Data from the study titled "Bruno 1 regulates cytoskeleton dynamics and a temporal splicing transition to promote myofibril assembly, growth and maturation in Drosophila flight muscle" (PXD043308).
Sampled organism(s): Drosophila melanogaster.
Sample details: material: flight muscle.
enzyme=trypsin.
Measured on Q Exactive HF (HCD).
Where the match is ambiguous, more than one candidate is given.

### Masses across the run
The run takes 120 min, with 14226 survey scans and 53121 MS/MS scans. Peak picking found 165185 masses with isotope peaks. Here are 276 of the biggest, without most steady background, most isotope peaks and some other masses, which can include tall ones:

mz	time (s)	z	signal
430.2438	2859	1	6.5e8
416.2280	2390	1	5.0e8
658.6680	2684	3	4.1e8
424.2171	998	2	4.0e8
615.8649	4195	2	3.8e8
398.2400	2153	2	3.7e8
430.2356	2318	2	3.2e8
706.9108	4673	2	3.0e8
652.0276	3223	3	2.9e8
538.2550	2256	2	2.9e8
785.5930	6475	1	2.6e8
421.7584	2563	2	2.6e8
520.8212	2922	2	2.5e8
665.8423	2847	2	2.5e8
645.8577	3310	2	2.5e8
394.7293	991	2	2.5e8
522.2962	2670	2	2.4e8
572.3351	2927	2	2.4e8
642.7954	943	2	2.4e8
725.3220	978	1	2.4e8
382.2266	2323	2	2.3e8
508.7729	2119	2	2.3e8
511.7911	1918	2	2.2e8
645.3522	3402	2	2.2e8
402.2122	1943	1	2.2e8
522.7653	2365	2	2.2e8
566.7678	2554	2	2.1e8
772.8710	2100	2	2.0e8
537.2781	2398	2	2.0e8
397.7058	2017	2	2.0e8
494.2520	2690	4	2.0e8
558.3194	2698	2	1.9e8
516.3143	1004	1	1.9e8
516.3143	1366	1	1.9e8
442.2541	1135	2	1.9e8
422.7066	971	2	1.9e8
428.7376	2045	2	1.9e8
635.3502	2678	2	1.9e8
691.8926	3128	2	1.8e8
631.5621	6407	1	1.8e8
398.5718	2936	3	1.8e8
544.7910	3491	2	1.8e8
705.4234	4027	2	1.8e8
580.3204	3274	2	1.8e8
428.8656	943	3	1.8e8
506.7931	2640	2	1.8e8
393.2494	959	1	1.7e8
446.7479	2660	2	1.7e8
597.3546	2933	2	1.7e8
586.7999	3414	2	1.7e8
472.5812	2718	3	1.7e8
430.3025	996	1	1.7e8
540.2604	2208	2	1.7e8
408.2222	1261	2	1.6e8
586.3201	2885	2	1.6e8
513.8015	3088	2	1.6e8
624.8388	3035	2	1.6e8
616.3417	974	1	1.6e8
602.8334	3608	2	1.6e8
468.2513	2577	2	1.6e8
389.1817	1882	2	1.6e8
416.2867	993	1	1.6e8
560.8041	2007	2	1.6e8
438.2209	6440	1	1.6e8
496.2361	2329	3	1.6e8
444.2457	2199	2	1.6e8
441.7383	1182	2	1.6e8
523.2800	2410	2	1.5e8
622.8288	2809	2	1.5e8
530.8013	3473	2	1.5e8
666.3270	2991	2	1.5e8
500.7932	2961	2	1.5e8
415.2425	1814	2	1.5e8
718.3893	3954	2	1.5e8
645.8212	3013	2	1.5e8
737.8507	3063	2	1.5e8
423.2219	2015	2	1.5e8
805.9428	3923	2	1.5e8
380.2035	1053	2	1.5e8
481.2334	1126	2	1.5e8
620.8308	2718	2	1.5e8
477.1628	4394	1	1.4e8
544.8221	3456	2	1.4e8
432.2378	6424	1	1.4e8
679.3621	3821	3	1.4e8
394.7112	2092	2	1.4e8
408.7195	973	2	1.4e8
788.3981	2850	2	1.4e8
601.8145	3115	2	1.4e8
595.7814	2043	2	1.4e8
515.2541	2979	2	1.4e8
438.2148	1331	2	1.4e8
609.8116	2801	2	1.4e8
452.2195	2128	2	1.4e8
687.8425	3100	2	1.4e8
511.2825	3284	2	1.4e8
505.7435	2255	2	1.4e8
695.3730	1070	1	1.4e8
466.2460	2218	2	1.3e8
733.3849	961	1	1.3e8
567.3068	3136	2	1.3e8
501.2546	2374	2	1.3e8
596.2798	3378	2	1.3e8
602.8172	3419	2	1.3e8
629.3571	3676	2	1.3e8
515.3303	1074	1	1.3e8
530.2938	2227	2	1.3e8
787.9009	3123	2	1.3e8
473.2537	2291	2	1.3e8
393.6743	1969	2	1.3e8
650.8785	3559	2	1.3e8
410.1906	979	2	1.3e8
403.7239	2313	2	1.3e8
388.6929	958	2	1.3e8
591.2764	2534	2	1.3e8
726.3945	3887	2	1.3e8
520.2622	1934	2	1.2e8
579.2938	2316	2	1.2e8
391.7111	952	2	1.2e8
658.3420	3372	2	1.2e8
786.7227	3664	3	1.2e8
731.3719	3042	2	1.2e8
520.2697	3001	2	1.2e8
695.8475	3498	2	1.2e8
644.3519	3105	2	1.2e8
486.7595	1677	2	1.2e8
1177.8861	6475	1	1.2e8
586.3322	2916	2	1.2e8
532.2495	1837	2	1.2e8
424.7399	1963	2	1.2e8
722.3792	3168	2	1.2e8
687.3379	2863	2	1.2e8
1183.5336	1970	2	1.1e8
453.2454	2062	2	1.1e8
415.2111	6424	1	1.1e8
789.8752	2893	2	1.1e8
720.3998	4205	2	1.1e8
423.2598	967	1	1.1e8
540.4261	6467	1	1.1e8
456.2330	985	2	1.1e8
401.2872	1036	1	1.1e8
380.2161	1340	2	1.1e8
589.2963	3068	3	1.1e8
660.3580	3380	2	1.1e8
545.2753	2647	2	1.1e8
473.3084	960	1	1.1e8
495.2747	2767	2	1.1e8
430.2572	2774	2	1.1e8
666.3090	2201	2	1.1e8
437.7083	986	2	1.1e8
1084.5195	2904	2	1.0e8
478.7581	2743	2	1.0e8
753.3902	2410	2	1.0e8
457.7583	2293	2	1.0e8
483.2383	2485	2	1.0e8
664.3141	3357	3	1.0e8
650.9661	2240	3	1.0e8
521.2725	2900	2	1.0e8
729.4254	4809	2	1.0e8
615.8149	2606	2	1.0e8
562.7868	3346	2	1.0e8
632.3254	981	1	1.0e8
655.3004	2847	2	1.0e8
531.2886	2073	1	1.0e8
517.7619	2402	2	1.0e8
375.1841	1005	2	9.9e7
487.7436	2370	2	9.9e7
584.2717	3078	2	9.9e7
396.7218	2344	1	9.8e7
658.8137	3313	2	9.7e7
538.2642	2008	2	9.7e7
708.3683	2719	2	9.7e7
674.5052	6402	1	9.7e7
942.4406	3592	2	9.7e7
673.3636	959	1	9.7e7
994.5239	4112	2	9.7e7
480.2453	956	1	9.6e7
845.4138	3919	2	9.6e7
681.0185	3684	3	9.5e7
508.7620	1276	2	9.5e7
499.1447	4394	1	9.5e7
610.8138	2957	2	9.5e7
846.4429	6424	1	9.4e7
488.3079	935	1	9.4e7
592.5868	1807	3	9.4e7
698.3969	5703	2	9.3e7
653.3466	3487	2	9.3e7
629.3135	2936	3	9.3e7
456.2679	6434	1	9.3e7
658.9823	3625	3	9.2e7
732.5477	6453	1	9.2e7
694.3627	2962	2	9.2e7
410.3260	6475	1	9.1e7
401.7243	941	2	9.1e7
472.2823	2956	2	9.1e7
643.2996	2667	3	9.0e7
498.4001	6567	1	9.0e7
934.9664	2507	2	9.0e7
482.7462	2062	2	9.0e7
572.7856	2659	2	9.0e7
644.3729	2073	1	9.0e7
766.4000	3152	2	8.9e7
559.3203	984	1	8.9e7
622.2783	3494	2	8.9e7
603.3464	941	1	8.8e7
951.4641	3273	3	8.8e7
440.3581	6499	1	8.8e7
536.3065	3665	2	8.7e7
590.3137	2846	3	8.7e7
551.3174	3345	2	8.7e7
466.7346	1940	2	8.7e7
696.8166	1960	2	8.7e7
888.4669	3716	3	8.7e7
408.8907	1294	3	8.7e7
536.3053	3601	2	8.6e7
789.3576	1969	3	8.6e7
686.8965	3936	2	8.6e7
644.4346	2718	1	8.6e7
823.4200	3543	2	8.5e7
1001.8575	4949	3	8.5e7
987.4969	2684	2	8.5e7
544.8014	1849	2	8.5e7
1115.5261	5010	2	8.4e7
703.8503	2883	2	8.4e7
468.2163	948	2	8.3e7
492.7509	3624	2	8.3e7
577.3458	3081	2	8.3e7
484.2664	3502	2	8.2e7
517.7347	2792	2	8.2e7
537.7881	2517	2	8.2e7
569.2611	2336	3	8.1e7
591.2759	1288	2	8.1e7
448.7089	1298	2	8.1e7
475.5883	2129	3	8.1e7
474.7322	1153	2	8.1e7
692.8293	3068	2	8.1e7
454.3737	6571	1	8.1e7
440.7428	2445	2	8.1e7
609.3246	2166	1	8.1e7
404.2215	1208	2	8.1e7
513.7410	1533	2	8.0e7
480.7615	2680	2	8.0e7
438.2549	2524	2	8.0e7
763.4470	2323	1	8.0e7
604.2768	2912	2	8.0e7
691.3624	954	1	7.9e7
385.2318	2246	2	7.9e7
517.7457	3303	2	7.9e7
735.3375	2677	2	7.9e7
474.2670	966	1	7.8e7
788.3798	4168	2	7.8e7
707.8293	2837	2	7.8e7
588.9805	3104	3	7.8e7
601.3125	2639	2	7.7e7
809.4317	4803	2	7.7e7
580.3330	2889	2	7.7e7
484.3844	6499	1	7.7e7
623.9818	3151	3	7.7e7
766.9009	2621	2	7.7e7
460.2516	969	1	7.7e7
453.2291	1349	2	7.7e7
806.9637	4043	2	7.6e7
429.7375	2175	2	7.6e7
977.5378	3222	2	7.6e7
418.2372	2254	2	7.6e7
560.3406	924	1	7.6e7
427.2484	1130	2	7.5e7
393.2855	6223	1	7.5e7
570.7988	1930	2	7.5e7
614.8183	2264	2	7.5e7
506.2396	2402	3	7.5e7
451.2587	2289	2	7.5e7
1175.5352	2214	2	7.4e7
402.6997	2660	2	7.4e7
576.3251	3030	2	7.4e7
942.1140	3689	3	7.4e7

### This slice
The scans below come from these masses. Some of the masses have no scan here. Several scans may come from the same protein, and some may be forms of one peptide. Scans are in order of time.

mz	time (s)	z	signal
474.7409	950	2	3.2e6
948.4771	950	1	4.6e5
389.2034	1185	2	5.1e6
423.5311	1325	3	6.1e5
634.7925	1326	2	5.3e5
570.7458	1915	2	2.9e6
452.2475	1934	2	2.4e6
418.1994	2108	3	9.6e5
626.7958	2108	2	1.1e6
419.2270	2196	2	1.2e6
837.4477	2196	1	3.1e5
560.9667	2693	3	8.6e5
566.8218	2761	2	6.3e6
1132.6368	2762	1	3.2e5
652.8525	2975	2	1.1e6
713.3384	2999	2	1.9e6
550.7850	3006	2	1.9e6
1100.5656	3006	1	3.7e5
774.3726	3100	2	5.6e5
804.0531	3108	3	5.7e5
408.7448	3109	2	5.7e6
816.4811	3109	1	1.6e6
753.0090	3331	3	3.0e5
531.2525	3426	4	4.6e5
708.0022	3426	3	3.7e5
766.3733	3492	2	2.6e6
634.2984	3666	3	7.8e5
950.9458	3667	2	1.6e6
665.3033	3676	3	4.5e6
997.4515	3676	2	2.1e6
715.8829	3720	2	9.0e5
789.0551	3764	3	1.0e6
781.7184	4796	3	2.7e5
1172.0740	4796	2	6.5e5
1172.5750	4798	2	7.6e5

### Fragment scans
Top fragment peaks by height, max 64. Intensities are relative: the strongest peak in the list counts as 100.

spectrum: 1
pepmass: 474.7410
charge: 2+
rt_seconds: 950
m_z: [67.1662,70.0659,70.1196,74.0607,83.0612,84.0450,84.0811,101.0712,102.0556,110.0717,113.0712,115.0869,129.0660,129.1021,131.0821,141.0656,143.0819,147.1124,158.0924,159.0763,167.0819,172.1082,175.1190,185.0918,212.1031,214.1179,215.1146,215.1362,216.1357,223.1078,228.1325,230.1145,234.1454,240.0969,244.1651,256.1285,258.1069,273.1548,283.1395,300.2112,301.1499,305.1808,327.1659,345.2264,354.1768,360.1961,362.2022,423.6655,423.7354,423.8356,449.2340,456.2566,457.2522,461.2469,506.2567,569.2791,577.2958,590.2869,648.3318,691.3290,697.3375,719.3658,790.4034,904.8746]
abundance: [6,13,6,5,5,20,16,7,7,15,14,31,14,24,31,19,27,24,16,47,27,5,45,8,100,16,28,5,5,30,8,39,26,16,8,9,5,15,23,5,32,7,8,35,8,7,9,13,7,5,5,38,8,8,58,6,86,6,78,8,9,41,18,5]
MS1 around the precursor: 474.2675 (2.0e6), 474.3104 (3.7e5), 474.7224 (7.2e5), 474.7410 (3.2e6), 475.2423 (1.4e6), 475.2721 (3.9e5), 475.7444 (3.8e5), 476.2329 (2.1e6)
Peptide: ASAAAAGSGASK
Probability correct: 99%
Source protein: DnaJ homolog l(2)tid, mitochondrial (l(2)tid, Q27237)
Peaks accounted for: [(84.0811, "immonium K-NH3"), (101.0712, "internal AG-CO"), (115.0869, "internal AA-CO"), (129.0660, "internal AG"), (129.1021, "y1-H2O"), (131.0821, "a2"), (141.0656, "b2-H2O"), (143.0819, "internal AA"), (147.1124, "y1"), (159.0763, "b2"), (212.1031, "b3-H2O"), (214.1179, "internal AAA"), (216.1357, "y2-H2O"), (230.1145, "b3"), (234.1454, "y2"), (273.1548, "a4"), (283.1395, "b4-H2O"), (301.1499, "b4"), (305.1808, "y3"), (354.1768, "b5-H2O"), (362.2022, "y4"), (449.2340, "y5"), (506.2567, "y6"), (577.2958, "y7"), (648.3318, "y8"), (719.3658, "y9"), (790.4034, "y10")]

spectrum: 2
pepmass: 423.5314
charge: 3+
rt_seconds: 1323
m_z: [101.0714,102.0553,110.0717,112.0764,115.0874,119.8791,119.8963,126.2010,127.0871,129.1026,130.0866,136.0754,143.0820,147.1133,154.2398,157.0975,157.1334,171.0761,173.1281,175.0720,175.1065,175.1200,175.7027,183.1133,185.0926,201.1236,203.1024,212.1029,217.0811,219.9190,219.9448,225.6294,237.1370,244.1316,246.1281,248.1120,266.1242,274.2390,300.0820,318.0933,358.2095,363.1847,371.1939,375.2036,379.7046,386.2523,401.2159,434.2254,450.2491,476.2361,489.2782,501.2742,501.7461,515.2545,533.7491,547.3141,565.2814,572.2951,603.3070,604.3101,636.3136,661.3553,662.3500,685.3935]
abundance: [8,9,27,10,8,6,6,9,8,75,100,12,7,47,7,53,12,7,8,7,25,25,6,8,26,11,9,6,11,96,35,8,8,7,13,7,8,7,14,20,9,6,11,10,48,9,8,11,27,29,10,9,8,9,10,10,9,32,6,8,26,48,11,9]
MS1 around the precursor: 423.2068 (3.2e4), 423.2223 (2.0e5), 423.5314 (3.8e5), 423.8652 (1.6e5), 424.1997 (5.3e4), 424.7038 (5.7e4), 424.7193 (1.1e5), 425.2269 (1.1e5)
Peptide: TTDSDLADM[Oxidation]RK
Probability correct: 99%
Source protein: Bifunctional purine biosynthesis protein ATIC (BEST:GH11240, Q9VC18)
Peaks accounted for: [(129.1026, "y1-H2O"), (130.0866, "y1-NH3"), (147.1133, "y1"), (175.1065, "a2"), (185.0926, "b2-H2O"), (203.1024, "b2"), (225.6294, "y3++"), (300.0820, "internal DSD-H2O"), (318.0933, "internal DSD"), (375.2036, "y6++"), (386.2523, "y3-CH4SO"), (450.2491, "y3"), (476.2361, "y8++"), (501.7461, "y9-CH4SO++"), (533.7491, "y9++"), (565.2814, "y4"), (636.3136, "y5")]

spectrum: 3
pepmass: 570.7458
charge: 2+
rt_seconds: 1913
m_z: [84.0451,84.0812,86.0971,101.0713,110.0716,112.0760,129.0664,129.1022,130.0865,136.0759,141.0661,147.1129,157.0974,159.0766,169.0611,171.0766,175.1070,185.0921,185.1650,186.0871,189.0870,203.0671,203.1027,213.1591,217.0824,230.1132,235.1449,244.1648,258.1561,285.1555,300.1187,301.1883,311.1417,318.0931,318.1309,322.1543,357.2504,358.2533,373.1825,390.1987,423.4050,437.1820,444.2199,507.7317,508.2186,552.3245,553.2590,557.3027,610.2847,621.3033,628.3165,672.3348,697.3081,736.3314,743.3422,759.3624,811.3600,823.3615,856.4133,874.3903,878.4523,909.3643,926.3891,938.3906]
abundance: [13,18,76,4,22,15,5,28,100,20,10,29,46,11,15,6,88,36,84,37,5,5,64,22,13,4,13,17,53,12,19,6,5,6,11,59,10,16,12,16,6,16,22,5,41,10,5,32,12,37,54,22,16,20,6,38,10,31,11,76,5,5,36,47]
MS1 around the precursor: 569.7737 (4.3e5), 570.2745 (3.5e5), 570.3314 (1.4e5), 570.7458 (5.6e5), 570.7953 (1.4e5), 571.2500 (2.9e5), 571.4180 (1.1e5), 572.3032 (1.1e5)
Against scan 2, this peptide measures about 128.10 Da lighter. The peaks in common include scan 2's b2. Moved by the same mass: that scan's y3 to 322.1543 (y2 here), y4 to 437.1820 (y3 here), y5 to 508.2186 (y4 here).
Peptide: TTDSDLADM[Oxidation]R
Probability correct: 99%
Source protein: Bifunctional purine biosynthesis protein ATIC (BEST:GH11240, Q9VC18)
Peaks accounted for: [(86.0971, "immonium L/I"), (175.1070, "a2"), (185.0921, "b2-H2O"), (203.1027, "b2"), (258.1561, "y2-CH4SO"), (300.1187, "b3-H2O"), (318.0931, "internal DSD"), (318.1309, "b3"), (322.1543, "y2"), (373.1825, "y3-CH4SO"), (437.1820, "y3"), (444.2199, "y4-CH4SO"), (508.2186, "y4"), (557.3027, "y5-CH4SO"), (621.3033, "y5"), (672.3348, "y6-CH4SO"), (736.3314, "y6"), (759.3624, "y7-CH4SO"), (823.3615, "y7"), (874.3903, "y8-CH4SO"), (938.3906, "y8")]

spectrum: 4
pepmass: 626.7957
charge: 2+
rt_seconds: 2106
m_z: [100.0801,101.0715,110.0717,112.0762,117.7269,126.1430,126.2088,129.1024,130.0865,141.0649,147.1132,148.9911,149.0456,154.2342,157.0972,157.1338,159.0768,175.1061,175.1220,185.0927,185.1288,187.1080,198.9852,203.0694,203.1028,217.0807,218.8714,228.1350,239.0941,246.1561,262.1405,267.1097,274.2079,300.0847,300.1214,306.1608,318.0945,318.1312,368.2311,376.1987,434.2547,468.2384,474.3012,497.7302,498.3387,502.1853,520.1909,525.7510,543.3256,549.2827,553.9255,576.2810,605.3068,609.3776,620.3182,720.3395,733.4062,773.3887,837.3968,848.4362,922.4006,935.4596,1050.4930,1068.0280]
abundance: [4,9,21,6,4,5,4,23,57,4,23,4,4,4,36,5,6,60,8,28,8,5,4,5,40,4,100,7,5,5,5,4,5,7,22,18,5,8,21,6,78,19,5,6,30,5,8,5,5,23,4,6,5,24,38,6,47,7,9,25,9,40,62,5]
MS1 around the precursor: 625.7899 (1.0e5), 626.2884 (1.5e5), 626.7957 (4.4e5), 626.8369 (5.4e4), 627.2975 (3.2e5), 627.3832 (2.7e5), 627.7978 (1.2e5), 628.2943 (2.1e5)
Compared with scan 2, the neutral mass is about 16.00 Da lighter. Recurring here: that scan's b2 and y1. Shifted by that mass, divided by the ion's charge: scan 2's y3 to 434.2547, y4 to 549.2827, y5 to 620.3182, y8++ to 468.2384, y9++ to 525.7510.
Peptide: TTDSDLADMRK
Probability correct: 99%
Source protein: Bifunctional purine biosynthesis protein ATIC (BEST:GH11240, Q9VC18)
Peaks accounted for: [(129.1024, "y1-H2O"), (130.0865, "y1-NH3"), (147.1132, "y1"), (157.1338, "internal LA-CO"), (175.1061, "a2"), (185.0927, "b2-H2O"), (185.1288, "internal LA"), (203.1028, "b2"), (217.0807, "internal TD"), (300.0847, "internal DSD-H2O"), (300.1214, "b3-H2O"), (318.0945, "internal DSD"), (318.1312, "b3"), (434.2547, "y3"), (468.2384, "y8++"), (502.1853, "b5-H2O"), (520.1909, "b5"), (525.7510, "y9++"), (549.2827, "y4"), (576.2810, "y10++"), (620.3182, "y5"), (733.4062, "y6"), (848.4362, "y7"), (935.4596, "y8"), (1050.4930, "y9")]

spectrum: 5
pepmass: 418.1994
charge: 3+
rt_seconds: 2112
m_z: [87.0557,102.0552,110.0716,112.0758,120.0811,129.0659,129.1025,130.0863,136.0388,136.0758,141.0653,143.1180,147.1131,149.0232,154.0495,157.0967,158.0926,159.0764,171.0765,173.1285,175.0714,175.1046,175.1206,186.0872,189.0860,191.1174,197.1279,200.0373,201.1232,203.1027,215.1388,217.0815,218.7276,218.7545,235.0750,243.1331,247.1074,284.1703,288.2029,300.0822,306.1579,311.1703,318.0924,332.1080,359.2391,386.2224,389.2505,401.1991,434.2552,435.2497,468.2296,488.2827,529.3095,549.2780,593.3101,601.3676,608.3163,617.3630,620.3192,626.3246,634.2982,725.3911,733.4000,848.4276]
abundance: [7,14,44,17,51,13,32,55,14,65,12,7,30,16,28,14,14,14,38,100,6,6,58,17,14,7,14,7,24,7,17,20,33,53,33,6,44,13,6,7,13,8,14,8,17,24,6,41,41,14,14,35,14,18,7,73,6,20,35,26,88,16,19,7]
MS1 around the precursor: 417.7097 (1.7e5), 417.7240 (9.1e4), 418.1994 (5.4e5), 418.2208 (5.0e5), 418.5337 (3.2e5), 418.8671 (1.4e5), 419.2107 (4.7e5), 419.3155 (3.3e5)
Same neutral mass as scan 4, in a different charge state and at about the same time. Recurring here: scan 4's b2, y1, y3, y4, y5, y6, y7 and y8++.
Peptide: TTDSDLADMRK
Probability correct: 99%
Source protein: Bifunctional purine biosynthesis protein ATIC (BEST:GH11240, Q9VC18)
Peaks accounted for: [(129.1025, "y1-H2O"), (130.0863, "y1-NH3"), (147.1131, "y1"), (175.1046, "a2"), (203.1027, "b2"), (434.2552, "y3"), (468.2296, "y8++"), (549.2780, "y4"), (620.3192, "y5"), (733.4000, "y6"), (848.4276, "y7")]

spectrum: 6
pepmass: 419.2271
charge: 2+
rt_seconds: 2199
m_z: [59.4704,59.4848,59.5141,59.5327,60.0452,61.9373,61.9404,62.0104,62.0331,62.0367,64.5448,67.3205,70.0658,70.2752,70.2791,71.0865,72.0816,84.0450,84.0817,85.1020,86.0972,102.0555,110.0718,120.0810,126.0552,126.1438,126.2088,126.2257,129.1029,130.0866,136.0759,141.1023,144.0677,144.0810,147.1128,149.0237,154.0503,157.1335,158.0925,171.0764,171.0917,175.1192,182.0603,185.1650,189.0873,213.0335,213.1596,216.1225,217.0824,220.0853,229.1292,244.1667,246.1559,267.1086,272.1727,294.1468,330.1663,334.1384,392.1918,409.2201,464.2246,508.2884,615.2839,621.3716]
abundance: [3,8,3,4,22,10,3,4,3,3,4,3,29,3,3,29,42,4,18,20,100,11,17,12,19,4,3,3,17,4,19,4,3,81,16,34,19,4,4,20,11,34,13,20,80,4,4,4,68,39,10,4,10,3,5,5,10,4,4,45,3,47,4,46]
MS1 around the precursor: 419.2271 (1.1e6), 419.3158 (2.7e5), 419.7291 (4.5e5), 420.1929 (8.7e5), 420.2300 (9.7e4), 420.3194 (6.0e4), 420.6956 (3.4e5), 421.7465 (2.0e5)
Peptide: SELVYAR
Probability correct: 99%
Source protein: Ornithine aminotransferase, mitochondrial (Oat, Q9VW26)
Peaks accounted for: [(60.0452, "a1"), (72.0816, "immonium V"), (84.0450, "immonium E-H2O"), (86.0972, "immonium L/I"), (102.0555, "immonium E"), (136.0759, "immonium Y"), (158.0925, "y1-NH3"), (175.1192, "y1"), (185.1650, "internal LV-CO"), (189.0873, "a2"), (213.1596, "internal LV"), (217.0824, "b2"), (229.1292, "y2-NH3"), (246.1559, "y2"), (330.1663, "b3"), (392.1918, "y3-NH3"), (409.2201, "y3"), (508.2884, "y4"), (621.3716, "y5")]

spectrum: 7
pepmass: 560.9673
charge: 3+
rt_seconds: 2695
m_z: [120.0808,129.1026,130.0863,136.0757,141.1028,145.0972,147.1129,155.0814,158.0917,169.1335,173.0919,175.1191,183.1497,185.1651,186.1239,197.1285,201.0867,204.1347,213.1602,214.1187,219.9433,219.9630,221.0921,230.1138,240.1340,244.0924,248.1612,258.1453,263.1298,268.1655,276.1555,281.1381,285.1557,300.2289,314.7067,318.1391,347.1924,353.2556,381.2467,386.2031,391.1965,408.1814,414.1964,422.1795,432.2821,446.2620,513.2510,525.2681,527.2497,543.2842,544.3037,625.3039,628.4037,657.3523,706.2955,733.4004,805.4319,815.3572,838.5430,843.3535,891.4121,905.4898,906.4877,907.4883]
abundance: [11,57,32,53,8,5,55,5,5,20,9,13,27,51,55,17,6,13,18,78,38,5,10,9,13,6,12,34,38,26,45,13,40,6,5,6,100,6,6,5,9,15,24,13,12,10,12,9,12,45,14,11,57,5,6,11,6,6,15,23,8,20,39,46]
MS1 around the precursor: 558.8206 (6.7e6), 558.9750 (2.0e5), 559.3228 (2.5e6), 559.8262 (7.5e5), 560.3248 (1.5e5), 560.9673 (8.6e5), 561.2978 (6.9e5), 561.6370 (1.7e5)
Peptide: YGAHNYHPLPVALTK
Probability correct: 99%
Source protein: Ornithine aminotransferase, mitochondrial (Oat, Q9VW26)
Peaks accounted for: [(129.1026, "y1-H2O"), (130.0863, "y1-NH3"), (136.0757, "immonium Y"), (147.1129, "y1"), (221.0921, "b2"), (248.1612, "y2"), (268.1655, "internal PVA"), (314.7067, "y6++"), (422.1795, "b7++"), (432.2821, "y4"), (527.2497, "b9++"), (625.3039, "b11++"), (628.4037, "y6"), (706.2955, "b6"), (815.3572, "a7"), (838.5430, "y8"), (843.3535, "b7")]

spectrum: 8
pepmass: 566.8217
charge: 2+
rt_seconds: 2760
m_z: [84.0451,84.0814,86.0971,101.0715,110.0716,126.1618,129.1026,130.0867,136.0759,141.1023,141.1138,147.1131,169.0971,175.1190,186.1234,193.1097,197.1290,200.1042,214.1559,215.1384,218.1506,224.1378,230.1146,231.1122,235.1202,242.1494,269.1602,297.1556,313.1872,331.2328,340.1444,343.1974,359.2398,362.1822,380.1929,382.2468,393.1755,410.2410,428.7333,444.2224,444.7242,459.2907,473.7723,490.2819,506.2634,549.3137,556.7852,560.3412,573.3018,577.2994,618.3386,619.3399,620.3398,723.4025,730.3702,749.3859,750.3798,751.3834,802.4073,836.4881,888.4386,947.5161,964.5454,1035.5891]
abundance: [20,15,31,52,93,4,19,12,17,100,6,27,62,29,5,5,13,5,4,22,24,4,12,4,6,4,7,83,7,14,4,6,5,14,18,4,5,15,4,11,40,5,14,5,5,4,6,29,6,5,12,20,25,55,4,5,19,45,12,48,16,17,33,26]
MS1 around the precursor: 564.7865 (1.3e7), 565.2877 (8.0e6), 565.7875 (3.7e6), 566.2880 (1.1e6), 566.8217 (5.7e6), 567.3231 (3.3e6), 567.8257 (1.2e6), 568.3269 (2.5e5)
Peptide: PAQLYTQLAK
Probability correct: 99%
Source protein: Bifunctional purine biosynthesis protein ATIC (BEST:GH11240, Q9VC18)
Peaks accounted for: [(84.0451, "immonium Q-NH3"), (84.0814, "immonium K-NH3"), (86.0971, "immonium L/I"), (101.0715, "immonium Q"), (129.1026, "y1-H2O"), (130.0867, "y1-NH3"), (136.0759, "immonium Y"), (141.1023, "a2"), (147.1131, "y1"), (169.0971, "b2"), (200.1042, "internal AQ"), (214.1559, "internal QL-CO"), (218.1506, "y2"), (230.1146, "internal TQ"), (242.1494, "internal QL"), (269.1602, "a3"), (297.1556, "b3"), (313.1872, "internal AQL"), (331.2328, "y3"), (343.1974, "internal TQL"), (382.2468, "a4"), (393.1755, "internal YTQ"), (410.2410, "b4"), (459.2907, "y4"), (473.7723, "y8-H2O++"), (506.2634, "internal QLYT"), (560.3412, "y5"), (573.3018, "b5"), (723.4025, "y6"), (802.4073, "b7"), (836.4881, "y7"), (947.5161, "y8-NH3"), (964.5454, "y8"), (1035.5891, "y9")]

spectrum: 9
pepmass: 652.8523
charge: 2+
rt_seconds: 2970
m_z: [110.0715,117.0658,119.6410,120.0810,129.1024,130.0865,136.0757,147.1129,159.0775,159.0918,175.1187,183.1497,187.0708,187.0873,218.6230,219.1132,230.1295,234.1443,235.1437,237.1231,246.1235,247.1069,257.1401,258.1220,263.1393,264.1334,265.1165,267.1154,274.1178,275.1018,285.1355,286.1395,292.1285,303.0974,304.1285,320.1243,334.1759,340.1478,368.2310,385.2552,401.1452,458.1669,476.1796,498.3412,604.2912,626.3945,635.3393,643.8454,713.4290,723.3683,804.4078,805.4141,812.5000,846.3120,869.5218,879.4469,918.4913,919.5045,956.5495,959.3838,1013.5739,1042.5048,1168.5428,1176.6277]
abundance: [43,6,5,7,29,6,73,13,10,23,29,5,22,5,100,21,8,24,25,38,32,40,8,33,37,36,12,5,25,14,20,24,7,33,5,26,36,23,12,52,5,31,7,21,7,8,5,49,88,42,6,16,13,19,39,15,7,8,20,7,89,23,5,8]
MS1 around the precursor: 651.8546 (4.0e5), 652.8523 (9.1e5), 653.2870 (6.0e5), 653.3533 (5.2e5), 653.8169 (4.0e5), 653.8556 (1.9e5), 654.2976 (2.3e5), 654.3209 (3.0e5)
Peptide: QYGSGVSQLPLR
Probability correct: 99%
Source protein: Bifunctional purine biosynthesis protein ATIC (BEST:GH11240, Q9VC18)
Peaks accounted for: [(136.0757, "immonium Y"), (175.1187, "y1"), (264.1334, "a2"), (274.1178, "b2-H2O"), (275.1018, "b2-NH3"), (292.1285, "b2"), (368.2310, "y3-NH3"), (385.2552, "y3"), (476.1796, "b5-NH3"), (498.3412, "y4"), (626.3945, "y5"), (643.8454, "p-H2O++"), (713.4290, "y6"), (812.5000, "y7"), (869.5218, "y8"), (956.5495, "y9"), (1013.5739, "y10"), (1176.6277, "y11")]

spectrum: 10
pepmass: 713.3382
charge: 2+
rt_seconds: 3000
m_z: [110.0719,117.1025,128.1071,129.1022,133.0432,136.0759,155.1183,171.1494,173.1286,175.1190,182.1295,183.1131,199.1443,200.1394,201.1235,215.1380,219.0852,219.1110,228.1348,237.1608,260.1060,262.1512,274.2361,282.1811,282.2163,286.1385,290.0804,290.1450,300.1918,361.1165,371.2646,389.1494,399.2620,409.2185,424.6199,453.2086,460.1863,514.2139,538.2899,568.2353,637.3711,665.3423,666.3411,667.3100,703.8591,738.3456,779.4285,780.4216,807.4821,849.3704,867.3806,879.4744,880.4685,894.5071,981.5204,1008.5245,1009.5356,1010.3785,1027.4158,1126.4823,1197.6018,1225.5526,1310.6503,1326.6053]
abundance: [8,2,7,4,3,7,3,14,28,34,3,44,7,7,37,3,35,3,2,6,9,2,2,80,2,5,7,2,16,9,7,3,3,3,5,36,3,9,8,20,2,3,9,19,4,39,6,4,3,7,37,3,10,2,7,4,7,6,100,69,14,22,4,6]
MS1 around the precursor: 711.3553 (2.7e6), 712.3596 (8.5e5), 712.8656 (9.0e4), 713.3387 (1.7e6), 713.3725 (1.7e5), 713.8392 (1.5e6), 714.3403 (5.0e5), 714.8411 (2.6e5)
Peptide: VTVVC[Carbamidomethyl]EAVDYDR
Probability correct: 99%
Source protein: Bifunctional purine biosynthesis protein ATIC (BEST:GH11240, Q9VC18)
Peaks accounted for: [(133.0432, "immonium C(cam)"), (136.0759, "immonium Y"), (171.1494, "internal VV-CO"), (173.1286, "a2"), (175.1190, "y1"), (183.1131, "b2-H2O"), (199.1443, "internal VV"), (201.1235, "b2"), (260.1060, "internal VC[Carbamidomethyl]"), (282.1811, "b3-H2O"), (286.1385, "internal AVD"), (290.0804, "internal C[Carbamidomethyl]E"), (290.1450, "y2"), (300.1918, "b3"), (361.1165, "internal C[Carbamidomethyl]EA"), (371.2646, "a4"), (389.1494, "internal VC[Carbamidomethyl]E"), (399.2620, "b4"), (453.2086, "y3"), (460.1863, "internal VC[Carbamidomethyl]EA"), (514.2139, "y8++"), (568.2353, "y4"), (667.3100, "y5"), (738.3456, "y6"), (849.3704, "y7-H2O"), (867.3806, "y7"), (1010.3785, "y8-NH3"), (1027.4158, "y8"), (1126.4823, "y9"), (1225.5526, "y10"), (1326.6053, "y11")]

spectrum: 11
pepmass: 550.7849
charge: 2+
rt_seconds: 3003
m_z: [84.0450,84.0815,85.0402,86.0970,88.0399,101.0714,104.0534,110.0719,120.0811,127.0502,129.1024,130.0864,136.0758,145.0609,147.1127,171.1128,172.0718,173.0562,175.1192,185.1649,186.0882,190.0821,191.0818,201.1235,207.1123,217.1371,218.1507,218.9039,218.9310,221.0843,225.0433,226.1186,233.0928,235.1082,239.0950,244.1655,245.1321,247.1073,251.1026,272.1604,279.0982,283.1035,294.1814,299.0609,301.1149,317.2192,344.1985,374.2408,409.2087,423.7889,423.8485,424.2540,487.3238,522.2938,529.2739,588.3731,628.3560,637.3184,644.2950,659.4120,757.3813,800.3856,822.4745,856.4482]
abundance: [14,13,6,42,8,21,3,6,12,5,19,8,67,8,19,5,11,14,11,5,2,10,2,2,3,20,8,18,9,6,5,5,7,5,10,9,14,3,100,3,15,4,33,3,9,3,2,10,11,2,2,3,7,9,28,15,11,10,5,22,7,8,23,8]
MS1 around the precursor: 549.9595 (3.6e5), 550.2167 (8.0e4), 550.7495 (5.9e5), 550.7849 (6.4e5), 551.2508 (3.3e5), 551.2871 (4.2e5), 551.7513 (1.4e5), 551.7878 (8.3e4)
Peptide: DYYATLGVAK
Probability correct: 99%
Source protein: DnaJ homolog l(2)tid, mitochondrial (l(2)tid, Q27237)
Peaks accounted for: [(84.0815, "immonium K-NH3"), (86.0970, "immonium L/I"), (88.0399, "a1"), (129.1024, "y1-H2O"), (130.0864, "y1-NH3"), (136.0758, "immonium Y"), (147.1127, "y1"), (171.1128, "internal LG"), (201.1235, "y2-NH3"), (207.1123, "internal YA-CO"), (218.1507, "y2"), (235.1082, "internal YA"), (244.1655, "y5++"), (251.1026, "a2"), (272.1604, "internal TLG"), (279.0982, "b2"), (317.2192, "y3"), (374.2408, "y4"), (487.3238, "y5"), (588.3731, "y6"), (659.4120, "y7"), (822.4745, "y8")]
Probable second peptide in the scan: DGQYDLDFK, 2+, precursor 550.75. Ions: b2 173.0562, y2 294.1814, b3 301.1149, y3 409.2087, y4 522.2938, y5 637.3184, y6 800.3856

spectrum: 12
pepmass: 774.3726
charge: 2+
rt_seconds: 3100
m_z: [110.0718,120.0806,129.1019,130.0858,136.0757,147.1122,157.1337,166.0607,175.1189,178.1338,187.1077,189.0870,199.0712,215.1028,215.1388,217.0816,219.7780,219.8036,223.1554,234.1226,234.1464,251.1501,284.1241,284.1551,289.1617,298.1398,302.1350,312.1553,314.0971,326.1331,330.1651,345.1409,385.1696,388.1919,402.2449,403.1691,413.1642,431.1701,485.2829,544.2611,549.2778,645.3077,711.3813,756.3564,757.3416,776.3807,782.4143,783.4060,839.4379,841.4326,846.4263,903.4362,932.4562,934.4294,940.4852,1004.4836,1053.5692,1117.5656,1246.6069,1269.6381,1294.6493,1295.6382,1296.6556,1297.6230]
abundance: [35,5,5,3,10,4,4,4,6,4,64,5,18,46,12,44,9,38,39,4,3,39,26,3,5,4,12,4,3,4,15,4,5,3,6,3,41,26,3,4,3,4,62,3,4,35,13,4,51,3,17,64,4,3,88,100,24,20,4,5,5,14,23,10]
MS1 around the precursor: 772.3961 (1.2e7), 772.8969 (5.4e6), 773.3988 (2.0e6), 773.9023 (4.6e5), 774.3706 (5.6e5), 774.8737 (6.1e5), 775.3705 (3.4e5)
Peptide: DVSEITGAPEM[Oxidation]LGGR
Probability correct: 99%
Source protein: Bifunctional purine biosynthesis protein ATIC (BEST:GH11240, Q9VC18)
Peaks accounted for: [(175.1189, "y1"), (187.1077, "a2"), (215.1028, "b2"), (284.1241, "b3-H2O"), (289.1617, "y3"), (298.1398, "internal APE"), (302.1350, "b3"), (312.1553, "internal SEI-H2O"), (330.1651, "internal SEI"), (388.1919, "y7++"), (402.2449, "y4"), (413.1642, "b4-H2O"), (485.2829, "y5-CH4SO"), (544.2611, "b5"), (549.2778, "y5"), (645.3077, "b6"), (711.3813, "y7-CH4SO"), (782.4143, "y8-CH4SO"), (839.4379, "y9-CH4SO"), (903.4362, "y9"), (940.4852, "y10-CH4SO"), (1004.4836, "y10"), (1053.5692, "y11-CH4SO"), (1117.5656, "y11"), (1246.6069, "y12"), (1269.6381, "y13-CH4SO")]

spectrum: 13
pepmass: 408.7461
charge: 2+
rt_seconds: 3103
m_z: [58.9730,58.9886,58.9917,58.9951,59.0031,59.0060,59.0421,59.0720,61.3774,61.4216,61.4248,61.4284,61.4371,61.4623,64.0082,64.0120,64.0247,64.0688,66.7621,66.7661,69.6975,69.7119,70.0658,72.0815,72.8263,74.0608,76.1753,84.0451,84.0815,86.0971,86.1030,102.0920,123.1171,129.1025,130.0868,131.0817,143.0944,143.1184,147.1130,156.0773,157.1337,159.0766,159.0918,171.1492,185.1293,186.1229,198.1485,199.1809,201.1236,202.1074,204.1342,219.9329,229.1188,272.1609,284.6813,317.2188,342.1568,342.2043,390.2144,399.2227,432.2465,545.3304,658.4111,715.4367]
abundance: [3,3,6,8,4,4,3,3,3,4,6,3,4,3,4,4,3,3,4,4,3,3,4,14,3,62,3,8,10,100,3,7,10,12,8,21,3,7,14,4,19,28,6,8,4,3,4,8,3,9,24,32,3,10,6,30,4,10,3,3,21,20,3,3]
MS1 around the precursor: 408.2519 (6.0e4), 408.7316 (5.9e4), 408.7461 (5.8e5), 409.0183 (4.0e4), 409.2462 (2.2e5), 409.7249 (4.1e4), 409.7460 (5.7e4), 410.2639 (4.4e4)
Peptide: TGLLDLGK
Probability correct: 99%
Source protein: Bifunctional purine biosynthesis protein ATIC (BEST:GH11240, Q9VC18)
Peaks accounted for: [(74.0608, "a1"), (84.0815, "immonium K-NH3"), (86.0971, "immonium L/I"), (129.1025, "y1-H2O"), (130.0868, "y1-NH3"), (131.0817, "a2"), (147.1130, "y1"), (159.0766, "b2"), (186.1229, "y2-H2O"), (201.1236, "internal LD-CO"), (204.1342, "y2"), (229.1188, "internal LD"), (272.1609, "b3"), (317.2188, "y3"), (342.2043, "internal LLD"), (399.2227, "internal GLLD"), (432.2465, "y4"), (545.3304, "y5"), (658.4111, "y6"), (715.4367, "y7")]

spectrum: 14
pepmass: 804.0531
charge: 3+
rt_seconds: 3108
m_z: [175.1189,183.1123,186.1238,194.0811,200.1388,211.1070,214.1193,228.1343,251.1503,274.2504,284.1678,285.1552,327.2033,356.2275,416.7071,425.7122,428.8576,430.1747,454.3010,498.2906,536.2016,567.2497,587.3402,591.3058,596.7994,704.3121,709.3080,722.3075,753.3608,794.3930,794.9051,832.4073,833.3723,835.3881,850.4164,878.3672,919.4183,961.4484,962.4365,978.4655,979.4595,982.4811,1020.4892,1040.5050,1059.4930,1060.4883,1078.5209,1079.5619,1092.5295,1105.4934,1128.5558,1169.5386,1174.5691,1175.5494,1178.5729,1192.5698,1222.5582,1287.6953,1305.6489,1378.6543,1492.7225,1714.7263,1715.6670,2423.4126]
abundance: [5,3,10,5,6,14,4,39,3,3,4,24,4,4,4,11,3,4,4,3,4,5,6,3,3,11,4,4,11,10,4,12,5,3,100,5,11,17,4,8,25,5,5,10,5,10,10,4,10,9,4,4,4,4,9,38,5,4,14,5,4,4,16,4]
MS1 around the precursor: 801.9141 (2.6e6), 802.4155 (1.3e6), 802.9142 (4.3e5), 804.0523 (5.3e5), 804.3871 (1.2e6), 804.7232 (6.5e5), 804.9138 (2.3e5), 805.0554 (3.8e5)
Peptide: VQGVYEDQWINVEPGTSSHHK
Probability correct: 99%
Source protein: DnaJ homolog l(2)tid, mitochondrial (l(2)tid, Q27237)
Peaks accounted for: [(186.1238, "internal NV-CO"), (200.1388, "a2"), (211.1070, "b2-NH3"), (214.1193, "internal NV"), (228.1343, "b2"), (284.1678, "y2"), (285.1552, "b3"), (327.2033, "internal INV"), (416.7071, "y8-H2O++"), (425.7122, "y8++"), (430.1747, "internal DQW"), (536.2016, "internal YEDQ"), (567.2497, "internal PGTSSH"), (753.3608, "y7"), (832.4073, "y8-H2O"), (850.4164, "y8"), (919.4183, "b8"), (961.4484, "y9-H2O"), (962.4365, "y9-NH3"), (979.4595, "y9"), (1078.5209, "y10"), (1105.4934, "b9"), (1174.5691, "y11-H2O"), (1175.5494, "y11-NH3"), (1192.5698, "y11"), (1305.6489, "y12")]

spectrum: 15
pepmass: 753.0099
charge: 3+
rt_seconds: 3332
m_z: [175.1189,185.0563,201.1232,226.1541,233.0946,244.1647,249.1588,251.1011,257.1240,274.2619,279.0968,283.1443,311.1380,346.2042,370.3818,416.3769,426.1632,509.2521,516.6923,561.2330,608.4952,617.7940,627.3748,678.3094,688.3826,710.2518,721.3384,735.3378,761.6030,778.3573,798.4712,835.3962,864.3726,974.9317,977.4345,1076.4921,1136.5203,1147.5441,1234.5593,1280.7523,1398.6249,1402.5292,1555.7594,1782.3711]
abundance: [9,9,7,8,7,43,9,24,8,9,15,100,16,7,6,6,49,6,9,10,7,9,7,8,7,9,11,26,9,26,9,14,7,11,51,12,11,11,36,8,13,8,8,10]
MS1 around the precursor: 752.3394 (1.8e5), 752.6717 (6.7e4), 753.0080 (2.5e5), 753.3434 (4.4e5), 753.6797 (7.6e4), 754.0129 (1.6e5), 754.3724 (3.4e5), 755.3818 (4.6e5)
Peptide: YFDYLSAYSAVNQGHC[Carbamidomethyl]HPK
Probability correct: 99%
Source protein: Ornithine aminotransferase, mitochondrial (Oat, Q9VW26)
Peaks accounted for: [(201.1232, "internal LS"), (226.1541, "y2-H2O"), (244.1647, "y2"), (251.1011, "internal YS"), (279.0968, "internal DY"), (283.1443, "a2"), (311.1380, "b2"), (426.1632, "b3"), (617.7940, "y11++"), (678.3094, "y5"), (735.3378, "y6"), (778.3573, "y14++"), (977.4345, "y8"), (1076.4921, "y9"), (1147.5441, "y10"), (1234.5593, "y11")]

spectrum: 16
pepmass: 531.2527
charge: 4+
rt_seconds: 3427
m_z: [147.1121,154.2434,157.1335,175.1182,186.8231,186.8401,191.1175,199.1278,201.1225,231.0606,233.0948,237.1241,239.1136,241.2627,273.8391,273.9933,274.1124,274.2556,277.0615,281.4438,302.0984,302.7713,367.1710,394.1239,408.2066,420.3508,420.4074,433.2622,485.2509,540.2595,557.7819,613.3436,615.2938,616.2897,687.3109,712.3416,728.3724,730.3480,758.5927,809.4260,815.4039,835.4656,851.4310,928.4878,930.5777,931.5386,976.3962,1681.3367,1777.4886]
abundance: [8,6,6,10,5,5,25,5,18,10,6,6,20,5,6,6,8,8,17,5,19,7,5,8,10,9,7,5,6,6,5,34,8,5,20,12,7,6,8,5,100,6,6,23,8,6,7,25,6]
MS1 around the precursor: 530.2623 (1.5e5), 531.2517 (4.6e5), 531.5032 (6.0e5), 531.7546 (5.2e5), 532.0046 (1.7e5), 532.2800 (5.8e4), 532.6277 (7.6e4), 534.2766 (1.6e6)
Peptide: AFTHTATYDDAISDYFRK
Probability correct: 90%
Source protein: Bifunctional purine biosynthesis protein ATIC (BEST:GH11240, Q9VC18)
Peaks accounted for: [(147.1121, "y1"), (191.1175, "a2"), (201.1225, "internal IS"), (231.0606, "internal DD"), (239.1136, "internal TH"), (302.0984, "internal DDA"), (394.1239, "internal YDD"), (408.2066, "y6++"), (433.2622, "y3-NH3"), (540.2595, "b5-H2O"), (557.7819, "y9++"), (613.3436, "y4"), (615.2938, "y10++"), (712.3416, "b7-H2O"), (728.3724, "y5"), (730.3480, "b7"), (815.4039, "y6"), (928.4878, "y7")]

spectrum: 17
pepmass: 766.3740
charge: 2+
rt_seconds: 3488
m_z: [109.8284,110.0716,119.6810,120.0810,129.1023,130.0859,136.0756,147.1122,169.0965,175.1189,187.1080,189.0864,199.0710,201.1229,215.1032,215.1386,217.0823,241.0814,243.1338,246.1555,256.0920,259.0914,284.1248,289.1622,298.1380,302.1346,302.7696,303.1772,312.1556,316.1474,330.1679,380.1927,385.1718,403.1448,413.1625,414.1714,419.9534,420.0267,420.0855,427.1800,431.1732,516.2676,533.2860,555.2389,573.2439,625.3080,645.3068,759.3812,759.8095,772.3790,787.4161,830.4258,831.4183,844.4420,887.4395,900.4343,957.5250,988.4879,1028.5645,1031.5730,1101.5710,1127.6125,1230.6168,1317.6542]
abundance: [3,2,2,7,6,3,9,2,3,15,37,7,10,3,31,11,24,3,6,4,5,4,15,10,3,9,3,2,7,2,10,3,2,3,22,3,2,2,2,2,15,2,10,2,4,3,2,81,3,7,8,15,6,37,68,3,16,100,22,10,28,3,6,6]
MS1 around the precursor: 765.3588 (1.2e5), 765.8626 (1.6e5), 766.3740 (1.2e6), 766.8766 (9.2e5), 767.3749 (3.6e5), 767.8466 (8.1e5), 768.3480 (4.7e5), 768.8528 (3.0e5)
Against scan 12, the neutral mass is about 16.00 Da lighter. The peaks in common include scan 12's b2, b3, b6, y1 and y3. Shifted by that mass, divided by the ion's charge: that scan's y5 to 533.2860, y7++ to 380.1927, y9 to 887.4395, y10 to 988.4879, y11 to 1101.5710.
Peptide: DVSEITGAPEMLGGR
Probability correct: 99%
Source protein: Bifunctional purine biosynthesis protein ATIC (BEST:GH11240, Q9VC18)
Peaks accounted for: [(169.0965, "internal AP"), (175.1189, "y1"), (187.1080, "a2"), (189.0864, "internal SE-CO"), (199.0710, "internal SE-H2O"), (215.1032, "b2"), (215.1386, "internal IT"), (217.0823, "internal SE"), (243.1338, "internal EI"), (284.1248, "b3-H2O"), (289.1622, "y3"), (298.1380, "internal APE"), (302.1346, "b3"), (312.1556, "internal SEI-H2O"), (316.1474, "internal VSE"), (330.1679, "internal SEI"), (380.1927, "y7++"), (413.1625, "b4-H2O"), (431.1732, "b4"), (533.2860, "y5"), (645.3068, "b6"), (759.3812, "y7"), (830.4258, "y8"), (887.4395, "y9"), (988.4879, "y10"), (1101.5710, "y11"), (1230.6168, "y12"), (1317.6542, "y13")]
Probable second peptide in the scan: GSEEVAIGGWQLQR, 2+, precursor 765.39. Ions: y2 303.1772, b4 403.1448, y6 787.4161, y7 844.4420, y8 957.5250, y9 1028.5645

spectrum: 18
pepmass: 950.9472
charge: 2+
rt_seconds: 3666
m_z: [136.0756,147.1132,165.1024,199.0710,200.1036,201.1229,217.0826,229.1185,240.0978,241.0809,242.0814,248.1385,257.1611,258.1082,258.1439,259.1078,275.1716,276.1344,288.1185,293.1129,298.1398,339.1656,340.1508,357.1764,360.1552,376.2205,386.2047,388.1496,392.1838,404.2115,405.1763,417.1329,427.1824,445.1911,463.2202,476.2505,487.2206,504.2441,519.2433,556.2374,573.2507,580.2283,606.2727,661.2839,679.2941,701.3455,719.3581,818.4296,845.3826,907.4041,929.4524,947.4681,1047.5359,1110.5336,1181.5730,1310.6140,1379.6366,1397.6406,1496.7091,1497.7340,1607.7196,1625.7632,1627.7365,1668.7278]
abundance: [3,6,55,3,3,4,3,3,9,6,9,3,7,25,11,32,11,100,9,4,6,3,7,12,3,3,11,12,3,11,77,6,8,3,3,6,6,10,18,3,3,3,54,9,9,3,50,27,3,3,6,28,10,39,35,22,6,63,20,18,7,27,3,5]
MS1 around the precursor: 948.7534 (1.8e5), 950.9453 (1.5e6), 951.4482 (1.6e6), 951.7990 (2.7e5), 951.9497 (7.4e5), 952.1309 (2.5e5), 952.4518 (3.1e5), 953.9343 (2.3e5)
Peptide: FQEVSEAYEVLSDEQK
Probability correct: 99%
Source protein: DnaJ homolog l(2)tid, mitochondrial (l(2)tid, Q27237)
Peaks accounted for: [(136.0756, "immonium Y"), (147.1132, "y1"), (199.0710, "internal SE-H2O"), (201.1229, "internal LS"), (217.0826, "internal SE"), (229.1185, "internal EV"), (240.0978, "internal QE-H2O"), (248.1385, "a2"), (257.1611, "y2-H2O"), (258.1082, "internal QE"), (258.1439, "y2-NH3"), (259.1078, "b2-NH3"), (275.1716, "y2"), (276.1344, "b2"), (288.1185, "internal SEA"), (293.1129, "internal YE"), (339.1656, "internal QEV-H2O"), (357.1764, "internal QEV"), (386.2047, "y3-H2O"), (388.1496, "b3-NH3"), (392.1838, "internal YEV"), (404.2115, "y3"), (405.1763, "b3"), (445.1911, "internal EVSE"), (463.2202, "internal AYEV"), (476.2505, "a4"), (487.2206, "b4-NH3"), (504.2441, "b4"), (519.2433, "y4"), (606.2727, "y5"), (701.3455, "y6-H2O"), (719.3581, "y6"), (818.4296, "y7"), (929.4524, "y8-H2O"), (947.4681, "y8"), (1110.5336, "y9"), (1181.5730, "y10"), (1310.6140, "y11"), (1379.6366, "y12-H2O"), (1397.6406, "y12"), (1496.7091, "y13"), (1625.7632, "y14")]

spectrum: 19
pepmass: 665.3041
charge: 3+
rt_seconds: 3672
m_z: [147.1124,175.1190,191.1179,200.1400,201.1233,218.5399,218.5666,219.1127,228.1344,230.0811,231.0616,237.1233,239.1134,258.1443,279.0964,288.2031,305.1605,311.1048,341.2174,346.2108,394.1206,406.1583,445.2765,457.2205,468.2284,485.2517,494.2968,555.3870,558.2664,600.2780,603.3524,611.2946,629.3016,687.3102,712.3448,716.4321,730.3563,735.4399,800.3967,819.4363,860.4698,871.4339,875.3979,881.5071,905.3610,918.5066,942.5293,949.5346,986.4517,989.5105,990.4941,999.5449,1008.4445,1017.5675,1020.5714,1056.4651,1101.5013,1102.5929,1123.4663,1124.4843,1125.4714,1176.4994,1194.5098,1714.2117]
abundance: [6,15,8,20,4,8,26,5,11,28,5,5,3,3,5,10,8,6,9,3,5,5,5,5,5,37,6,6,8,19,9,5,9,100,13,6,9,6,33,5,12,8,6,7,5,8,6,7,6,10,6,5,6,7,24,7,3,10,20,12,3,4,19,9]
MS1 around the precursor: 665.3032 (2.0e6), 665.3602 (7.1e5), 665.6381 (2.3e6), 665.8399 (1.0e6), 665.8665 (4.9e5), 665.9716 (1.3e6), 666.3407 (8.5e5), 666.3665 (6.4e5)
Compared with scan 16, this peptide measures about 128.09 Da lighter. Recurring here: scan 16's b7. Shifted by that mass: that scan's y4 to 485.2517 (y3 here), y5 to 600.2780 (y4 here), y6 to 687.3102 (y5 here), y7 to 800.3967 (y6 here).
Peptide: AFTHTATYDDAISDYFR
Probability correct: 99%
Source protein: Bifunctional purine biosynthesis protein ATIC (BEST:GH11240, Q9VC18)
Peaks accounted for: [(175.1190, "y1"), (191.1179, "a2"), (201.1233, "internal IS"), (219.1127, "b2"), (231.0616, "internal DD"), (239.1134, "internal TH"), (279.0964, "internal YD"), (305.1605, "y2-NH3"), (457.2205, "b4"), (468.2284, "y3-NH3"), (485.2517, "y3"), (558.2664, "b5"), (600.2780, "y4"), (611.2946, "b6-H2O"), (629.3016, "b6"), (687.3102, "y5"), (712.3448, "b7-H2O"), (730.3563, "b7"), (800.3967, "y6"), (871.4339, "y7"), (875.3979, "b8-H2O"), (986.4517, "y8"), (1008.4445, "b9"), (1101.5013, "y9"), (1123.4663, "b10"), (1176.4994, "b11-H2O"), (1194.5098, "b11")]
Probable second peptide in the scan: KVTLIPGDGIGPEISAAVQK, 3+, precursor 665.05. Ions: y1 147.1124, y4 445.2765, b5 555.3870, y7 716.4321, b9 881.5071, y9 942.5293, y10 999.5449

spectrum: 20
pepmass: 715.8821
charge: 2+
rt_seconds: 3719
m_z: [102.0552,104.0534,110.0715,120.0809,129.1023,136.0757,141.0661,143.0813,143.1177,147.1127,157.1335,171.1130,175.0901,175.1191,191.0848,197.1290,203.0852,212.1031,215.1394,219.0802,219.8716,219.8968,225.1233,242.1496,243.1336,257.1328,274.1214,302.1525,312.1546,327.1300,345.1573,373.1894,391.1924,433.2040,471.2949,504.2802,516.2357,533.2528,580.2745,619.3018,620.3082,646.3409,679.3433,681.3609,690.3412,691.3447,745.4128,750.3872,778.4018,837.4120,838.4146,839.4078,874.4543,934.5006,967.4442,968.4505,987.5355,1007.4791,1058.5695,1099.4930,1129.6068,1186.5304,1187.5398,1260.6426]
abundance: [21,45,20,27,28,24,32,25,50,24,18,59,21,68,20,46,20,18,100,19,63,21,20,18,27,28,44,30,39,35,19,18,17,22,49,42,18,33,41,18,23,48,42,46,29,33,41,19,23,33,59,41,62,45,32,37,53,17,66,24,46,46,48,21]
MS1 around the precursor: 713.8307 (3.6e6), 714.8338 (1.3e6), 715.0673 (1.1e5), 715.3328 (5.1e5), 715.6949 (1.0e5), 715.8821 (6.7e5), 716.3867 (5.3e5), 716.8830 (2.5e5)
Peptide: VAMAALEVLQEEK
Probability correct: 99%
Source protein: Ornithine aminotransferase, mitochondrial (Oat, Q9VW26)
Peaks accounted for: [(102.0552, "immonium E"), (104.0534, "immonium M"), (129.1023, "y1-H2O"), (143.1177, "a2"), (147.1127, "y1"), (171.1130, "b2"), (274.1214, "internal AMA"), (302.1525, "b3"), (345.1573, "internal AMAA"), (373.1894, "b4"), (516.2357, "y4-NH3"), (533.2528, "y4"), (646.3409, "y5"), (745.4128, "y6"), (874.4543, "y7"), (987.5355, "y8"), (1058.5695, "y9"), (1129.6068, "y10"), (1260.6426, "y11")]

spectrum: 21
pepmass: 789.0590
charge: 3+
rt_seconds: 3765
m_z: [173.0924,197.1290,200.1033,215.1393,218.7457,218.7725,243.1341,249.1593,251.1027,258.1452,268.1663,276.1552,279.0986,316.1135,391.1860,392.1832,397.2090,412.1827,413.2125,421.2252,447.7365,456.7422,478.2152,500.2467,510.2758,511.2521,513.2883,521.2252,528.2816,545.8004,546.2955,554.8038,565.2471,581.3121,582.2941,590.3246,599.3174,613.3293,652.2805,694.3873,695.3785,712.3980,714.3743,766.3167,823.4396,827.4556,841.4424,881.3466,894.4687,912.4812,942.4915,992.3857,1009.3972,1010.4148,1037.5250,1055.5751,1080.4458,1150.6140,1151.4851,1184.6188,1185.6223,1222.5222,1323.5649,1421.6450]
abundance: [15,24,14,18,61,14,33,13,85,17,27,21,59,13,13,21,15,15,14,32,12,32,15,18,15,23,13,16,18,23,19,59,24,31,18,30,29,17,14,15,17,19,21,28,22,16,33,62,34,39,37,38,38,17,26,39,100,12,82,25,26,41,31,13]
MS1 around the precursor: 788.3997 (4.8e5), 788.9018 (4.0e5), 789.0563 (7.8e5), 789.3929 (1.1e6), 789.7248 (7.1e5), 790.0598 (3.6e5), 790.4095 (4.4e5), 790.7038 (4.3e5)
Peptide: RAISGNLDELDQEPEPMHRR as its M+2 isotope
Probability correct: 50%
Source protein: Voltage-dependent calcium channel type D subunit alpha-1 (Ca-alpha1D, Q24270), if the peptide is right
Peaks accounted for: [(413.2125, "y6++"), (581.3121, "b6-H2O"), (582.2941, "b6-NH3"), (599.3174, "b6"), (694.3873, "b7-H2O"), (695.3785, "b7-NH3"), (712.3980, "b7")]

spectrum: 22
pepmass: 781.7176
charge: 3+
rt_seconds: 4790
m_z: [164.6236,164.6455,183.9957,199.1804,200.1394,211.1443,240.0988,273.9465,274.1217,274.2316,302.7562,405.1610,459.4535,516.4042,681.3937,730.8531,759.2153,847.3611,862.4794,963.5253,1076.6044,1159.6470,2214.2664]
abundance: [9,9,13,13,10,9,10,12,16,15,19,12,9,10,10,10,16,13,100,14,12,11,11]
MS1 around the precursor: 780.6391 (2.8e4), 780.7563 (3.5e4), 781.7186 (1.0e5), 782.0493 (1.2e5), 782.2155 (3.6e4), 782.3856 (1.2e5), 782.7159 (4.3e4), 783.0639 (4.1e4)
Peptide: LC[Carbamidomethyl]MVDDLYEQLTPLATAYAR
Probability correct: 90%
Source protein: Bifunctional purine biosynthesis protein ATIC (BEST:GH11240, Q9VC18)
Peaks accounted for: [(211.1443, "internal PL"), (274.1217, "b2"), (405.1610, "b3"), (847.3611, "b7"), (862.4794, "y8"), (963.5253, "y9"), (1076.6044, "y10")]

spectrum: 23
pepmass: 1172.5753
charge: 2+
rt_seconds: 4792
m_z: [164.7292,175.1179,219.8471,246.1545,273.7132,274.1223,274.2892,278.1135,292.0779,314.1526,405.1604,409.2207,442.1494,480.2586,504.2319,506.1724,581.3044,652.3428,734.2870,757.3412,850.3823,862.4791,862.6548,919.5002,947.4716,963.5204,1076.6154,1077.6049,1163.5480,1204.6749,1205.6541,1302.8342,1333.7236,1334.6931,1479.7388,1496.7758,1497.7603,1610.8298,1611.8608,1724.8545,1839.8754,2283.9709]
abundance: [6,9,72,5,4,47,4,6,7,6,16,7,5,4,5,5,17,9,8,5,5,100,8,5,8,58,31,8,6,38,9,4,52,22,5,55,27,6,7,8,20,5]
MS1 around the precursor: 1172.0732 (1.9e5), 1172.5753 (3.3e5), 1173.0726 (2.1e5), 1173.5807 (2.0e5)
Peptide: LC[Carbamidomethyl]MVDDLYEQLTPLATAYAR as its M+1 isotope
Probability correct: 99%
Source protein: Bifunctional purine biosynthesis protein ATIC (BEST:GH11240, Q9VC18)
Peaks accounted for: [(175.1179, "y1"), (246.1545, "y2"), (274.1223, "b2"), (292.0779, "internal C[Carbamidomethyl]M"), (405.1604, "b3"), (409.2207, "y3"), (480.2586, "y4"), (504.2319, "b4"), (506.1724, "internal C[Carbamidomethyl]MVD"), (581.3044, "y5"), (652.3428, "y6"), (734.2870, "b6"), (862.4791, "y8"), (963.5204, "y9"), (1076.6154, "y10"), (1163.5480, "p-NH3++"), (1204.6749, "y11"), (1333.7236, "y12"), (1479.7388, "y13-NH3"), (1496.7758, "y13"), (1724.8545, "y15")]

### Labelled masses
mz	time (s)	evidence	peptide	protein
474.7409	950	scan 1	ASAAAAGSGASK	l(2)tid
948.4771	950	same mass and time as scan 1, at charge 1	ASAAAAGSGASK	l(2)tid
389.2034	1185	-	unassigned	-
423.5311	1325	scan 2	TTDSDLADM[Oxidation]RK	Bifunctional purine biosynthesis protein ATIC (Q9VC18)
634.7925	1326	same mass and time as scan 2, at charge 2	TTDSDLADM[Oxidation]RK	Bifunctional purine biosynthesis protein ATIC (Q9VC18)
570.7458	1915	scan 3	TTDSDLADM[Oxidation]R	Bifunctional purine biosynthesis protein ATIC (Q9VC18)
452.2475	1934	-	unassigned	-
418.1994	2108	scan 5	TTDSDLADMRK	Bifunctional purine biosynthesis protein ATIC (Q9VC18)
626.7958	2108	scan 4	TTDSDLADMRK	Bifunctional purine biosynthesis protein ATIC (Q9VC18)
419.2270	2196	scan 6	SELVYAR	Oat
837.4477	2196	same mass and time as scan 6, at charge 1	SELVYAR	Oat
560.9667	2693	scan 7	YGAHNYHPLPVALTK	Oat
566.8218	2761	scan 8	PAQLYTQLAK	Bifunctional purine biosynthesis protein ATIC (Q9VC18)
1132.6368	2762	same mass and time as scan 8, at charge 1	PAQLYTQLAK	Bifunctional purine biosynthesis protein ATIC (Q9VC18)
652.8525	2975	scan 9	QYGSGVSQLPLR	Bifunctional purine biosynthesis protein ATIC (Q9VC18)
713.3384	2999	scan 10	VTVVC[Carbamidomethyl]EAVDYDR	Bifunctional purine biosynthesis protein ATIC (Q9VC18)
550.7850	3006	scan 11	DYYATLGVAK	l(2)tid
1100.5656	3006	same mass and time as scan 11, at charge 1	DYYATLGVAK	l(2)tid
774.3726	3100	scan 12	DVSEITGAPEM[Oxidation]LGGR	Bifunctional purine biosynthesis protein ATIC (Q9VC18)
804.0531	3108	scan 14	VQGVYEDQWINVEPGTSSHHK	l(2)tid
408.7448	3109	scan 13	TGLLDLGK	Bifunctional purine biosynthesis protein ATIC (Q9VC18)
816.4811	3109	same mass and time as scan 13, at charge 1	TGLLDLGK	Bifunctional purine biosynthesis protein ATIC (Q9VC18)
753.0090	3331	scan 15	YFDYLSAYSAVNQGHC[Carbamidomethyl]HPK	Oat
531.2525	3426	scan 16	AFTHTATYDDAISDYFRK	Bifunctional purine biosynthesis protein ATIC (Q9VC18)
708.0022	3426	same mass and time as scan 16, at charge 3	AFTHTATYDDAISDYFRK	Bifunctional purine biosynthesis protein ATIC (Q9VC18)
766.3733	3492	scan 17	DVSEITGAPEMLGGR	Bifunctional purine biosynthesis protein ATIC (Q9VC18)
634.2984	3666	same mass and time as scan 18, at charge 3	FQEVSEAYEVLSDEQK	l(2)tid
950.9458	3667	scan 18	FQEVSEAYEVLSDEQK	l(2)tid
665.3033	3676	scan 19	AFTHTATYDDAISDYFR	Bifunctional purine biosynthesis protein ATIC (Q9VC18)
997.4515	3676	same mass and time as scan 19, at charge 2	AFTHTATYDDAISDYFR	Bifunctional purine biosynthesis protein ATIC (Q9VC18)
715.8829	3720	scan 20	VAMAALEVLQEEK	Oat
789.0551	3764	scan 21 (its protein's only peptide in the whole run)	RAISGNLDELDQEPEPMHRR as its M+2 isotope (uncertain)	Ca-alpha1D, if the peptide is right (rests on one peptide)
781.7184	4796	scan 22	LC[Carbamidomethyl]MVDDLYEQLTPLATAYAR	Bifunctional purine biosynthesis protein ATIC (Q9VC18)
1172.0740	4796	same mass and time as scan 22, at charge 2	LC[Carbamidomethyl]MVDDLYEQLTPLATAYAR	Bifunctional purine biosynthesis protein ATIC (Q9VC18)
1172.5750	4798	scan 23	LC[Carbamidomethyl]MVDDLYEQLTPLATAYAR as its M+1 isotope	Bifunctional purine biosynthesis protein ATIC (Q9VC18)

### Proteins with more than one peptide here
- Scans 1, 11, 14 and 18: 4 peptides of DnaJ homolog l(2)tid, mitochondrial (l(2)tid, Q27237). These scans cover residues 65-74, 107-122, 356-376 and 460-471 of its 520 residues.
- Scans 2, 3, 4, 5, 8, 9, 10, 12, 13, 16, 17, 19, 22 and 23: 10 peptides of Bifunctional purine biosynthesis protein ATIC (BEST:GH11240, Q9VC18). These scans cover residues 15-22, 50-64, 80-90, 142-153, 176-205, 214-223 and 284-303 of its 590 residues.
- Scans 6, 7, 15 and 20: 4 peptides of Ornithine aminotransferase, mitochondrial (Oat, Q9VW26). These scans cover residues 34-40, 44-58, 72-90 and 326-338 of its 431 residues.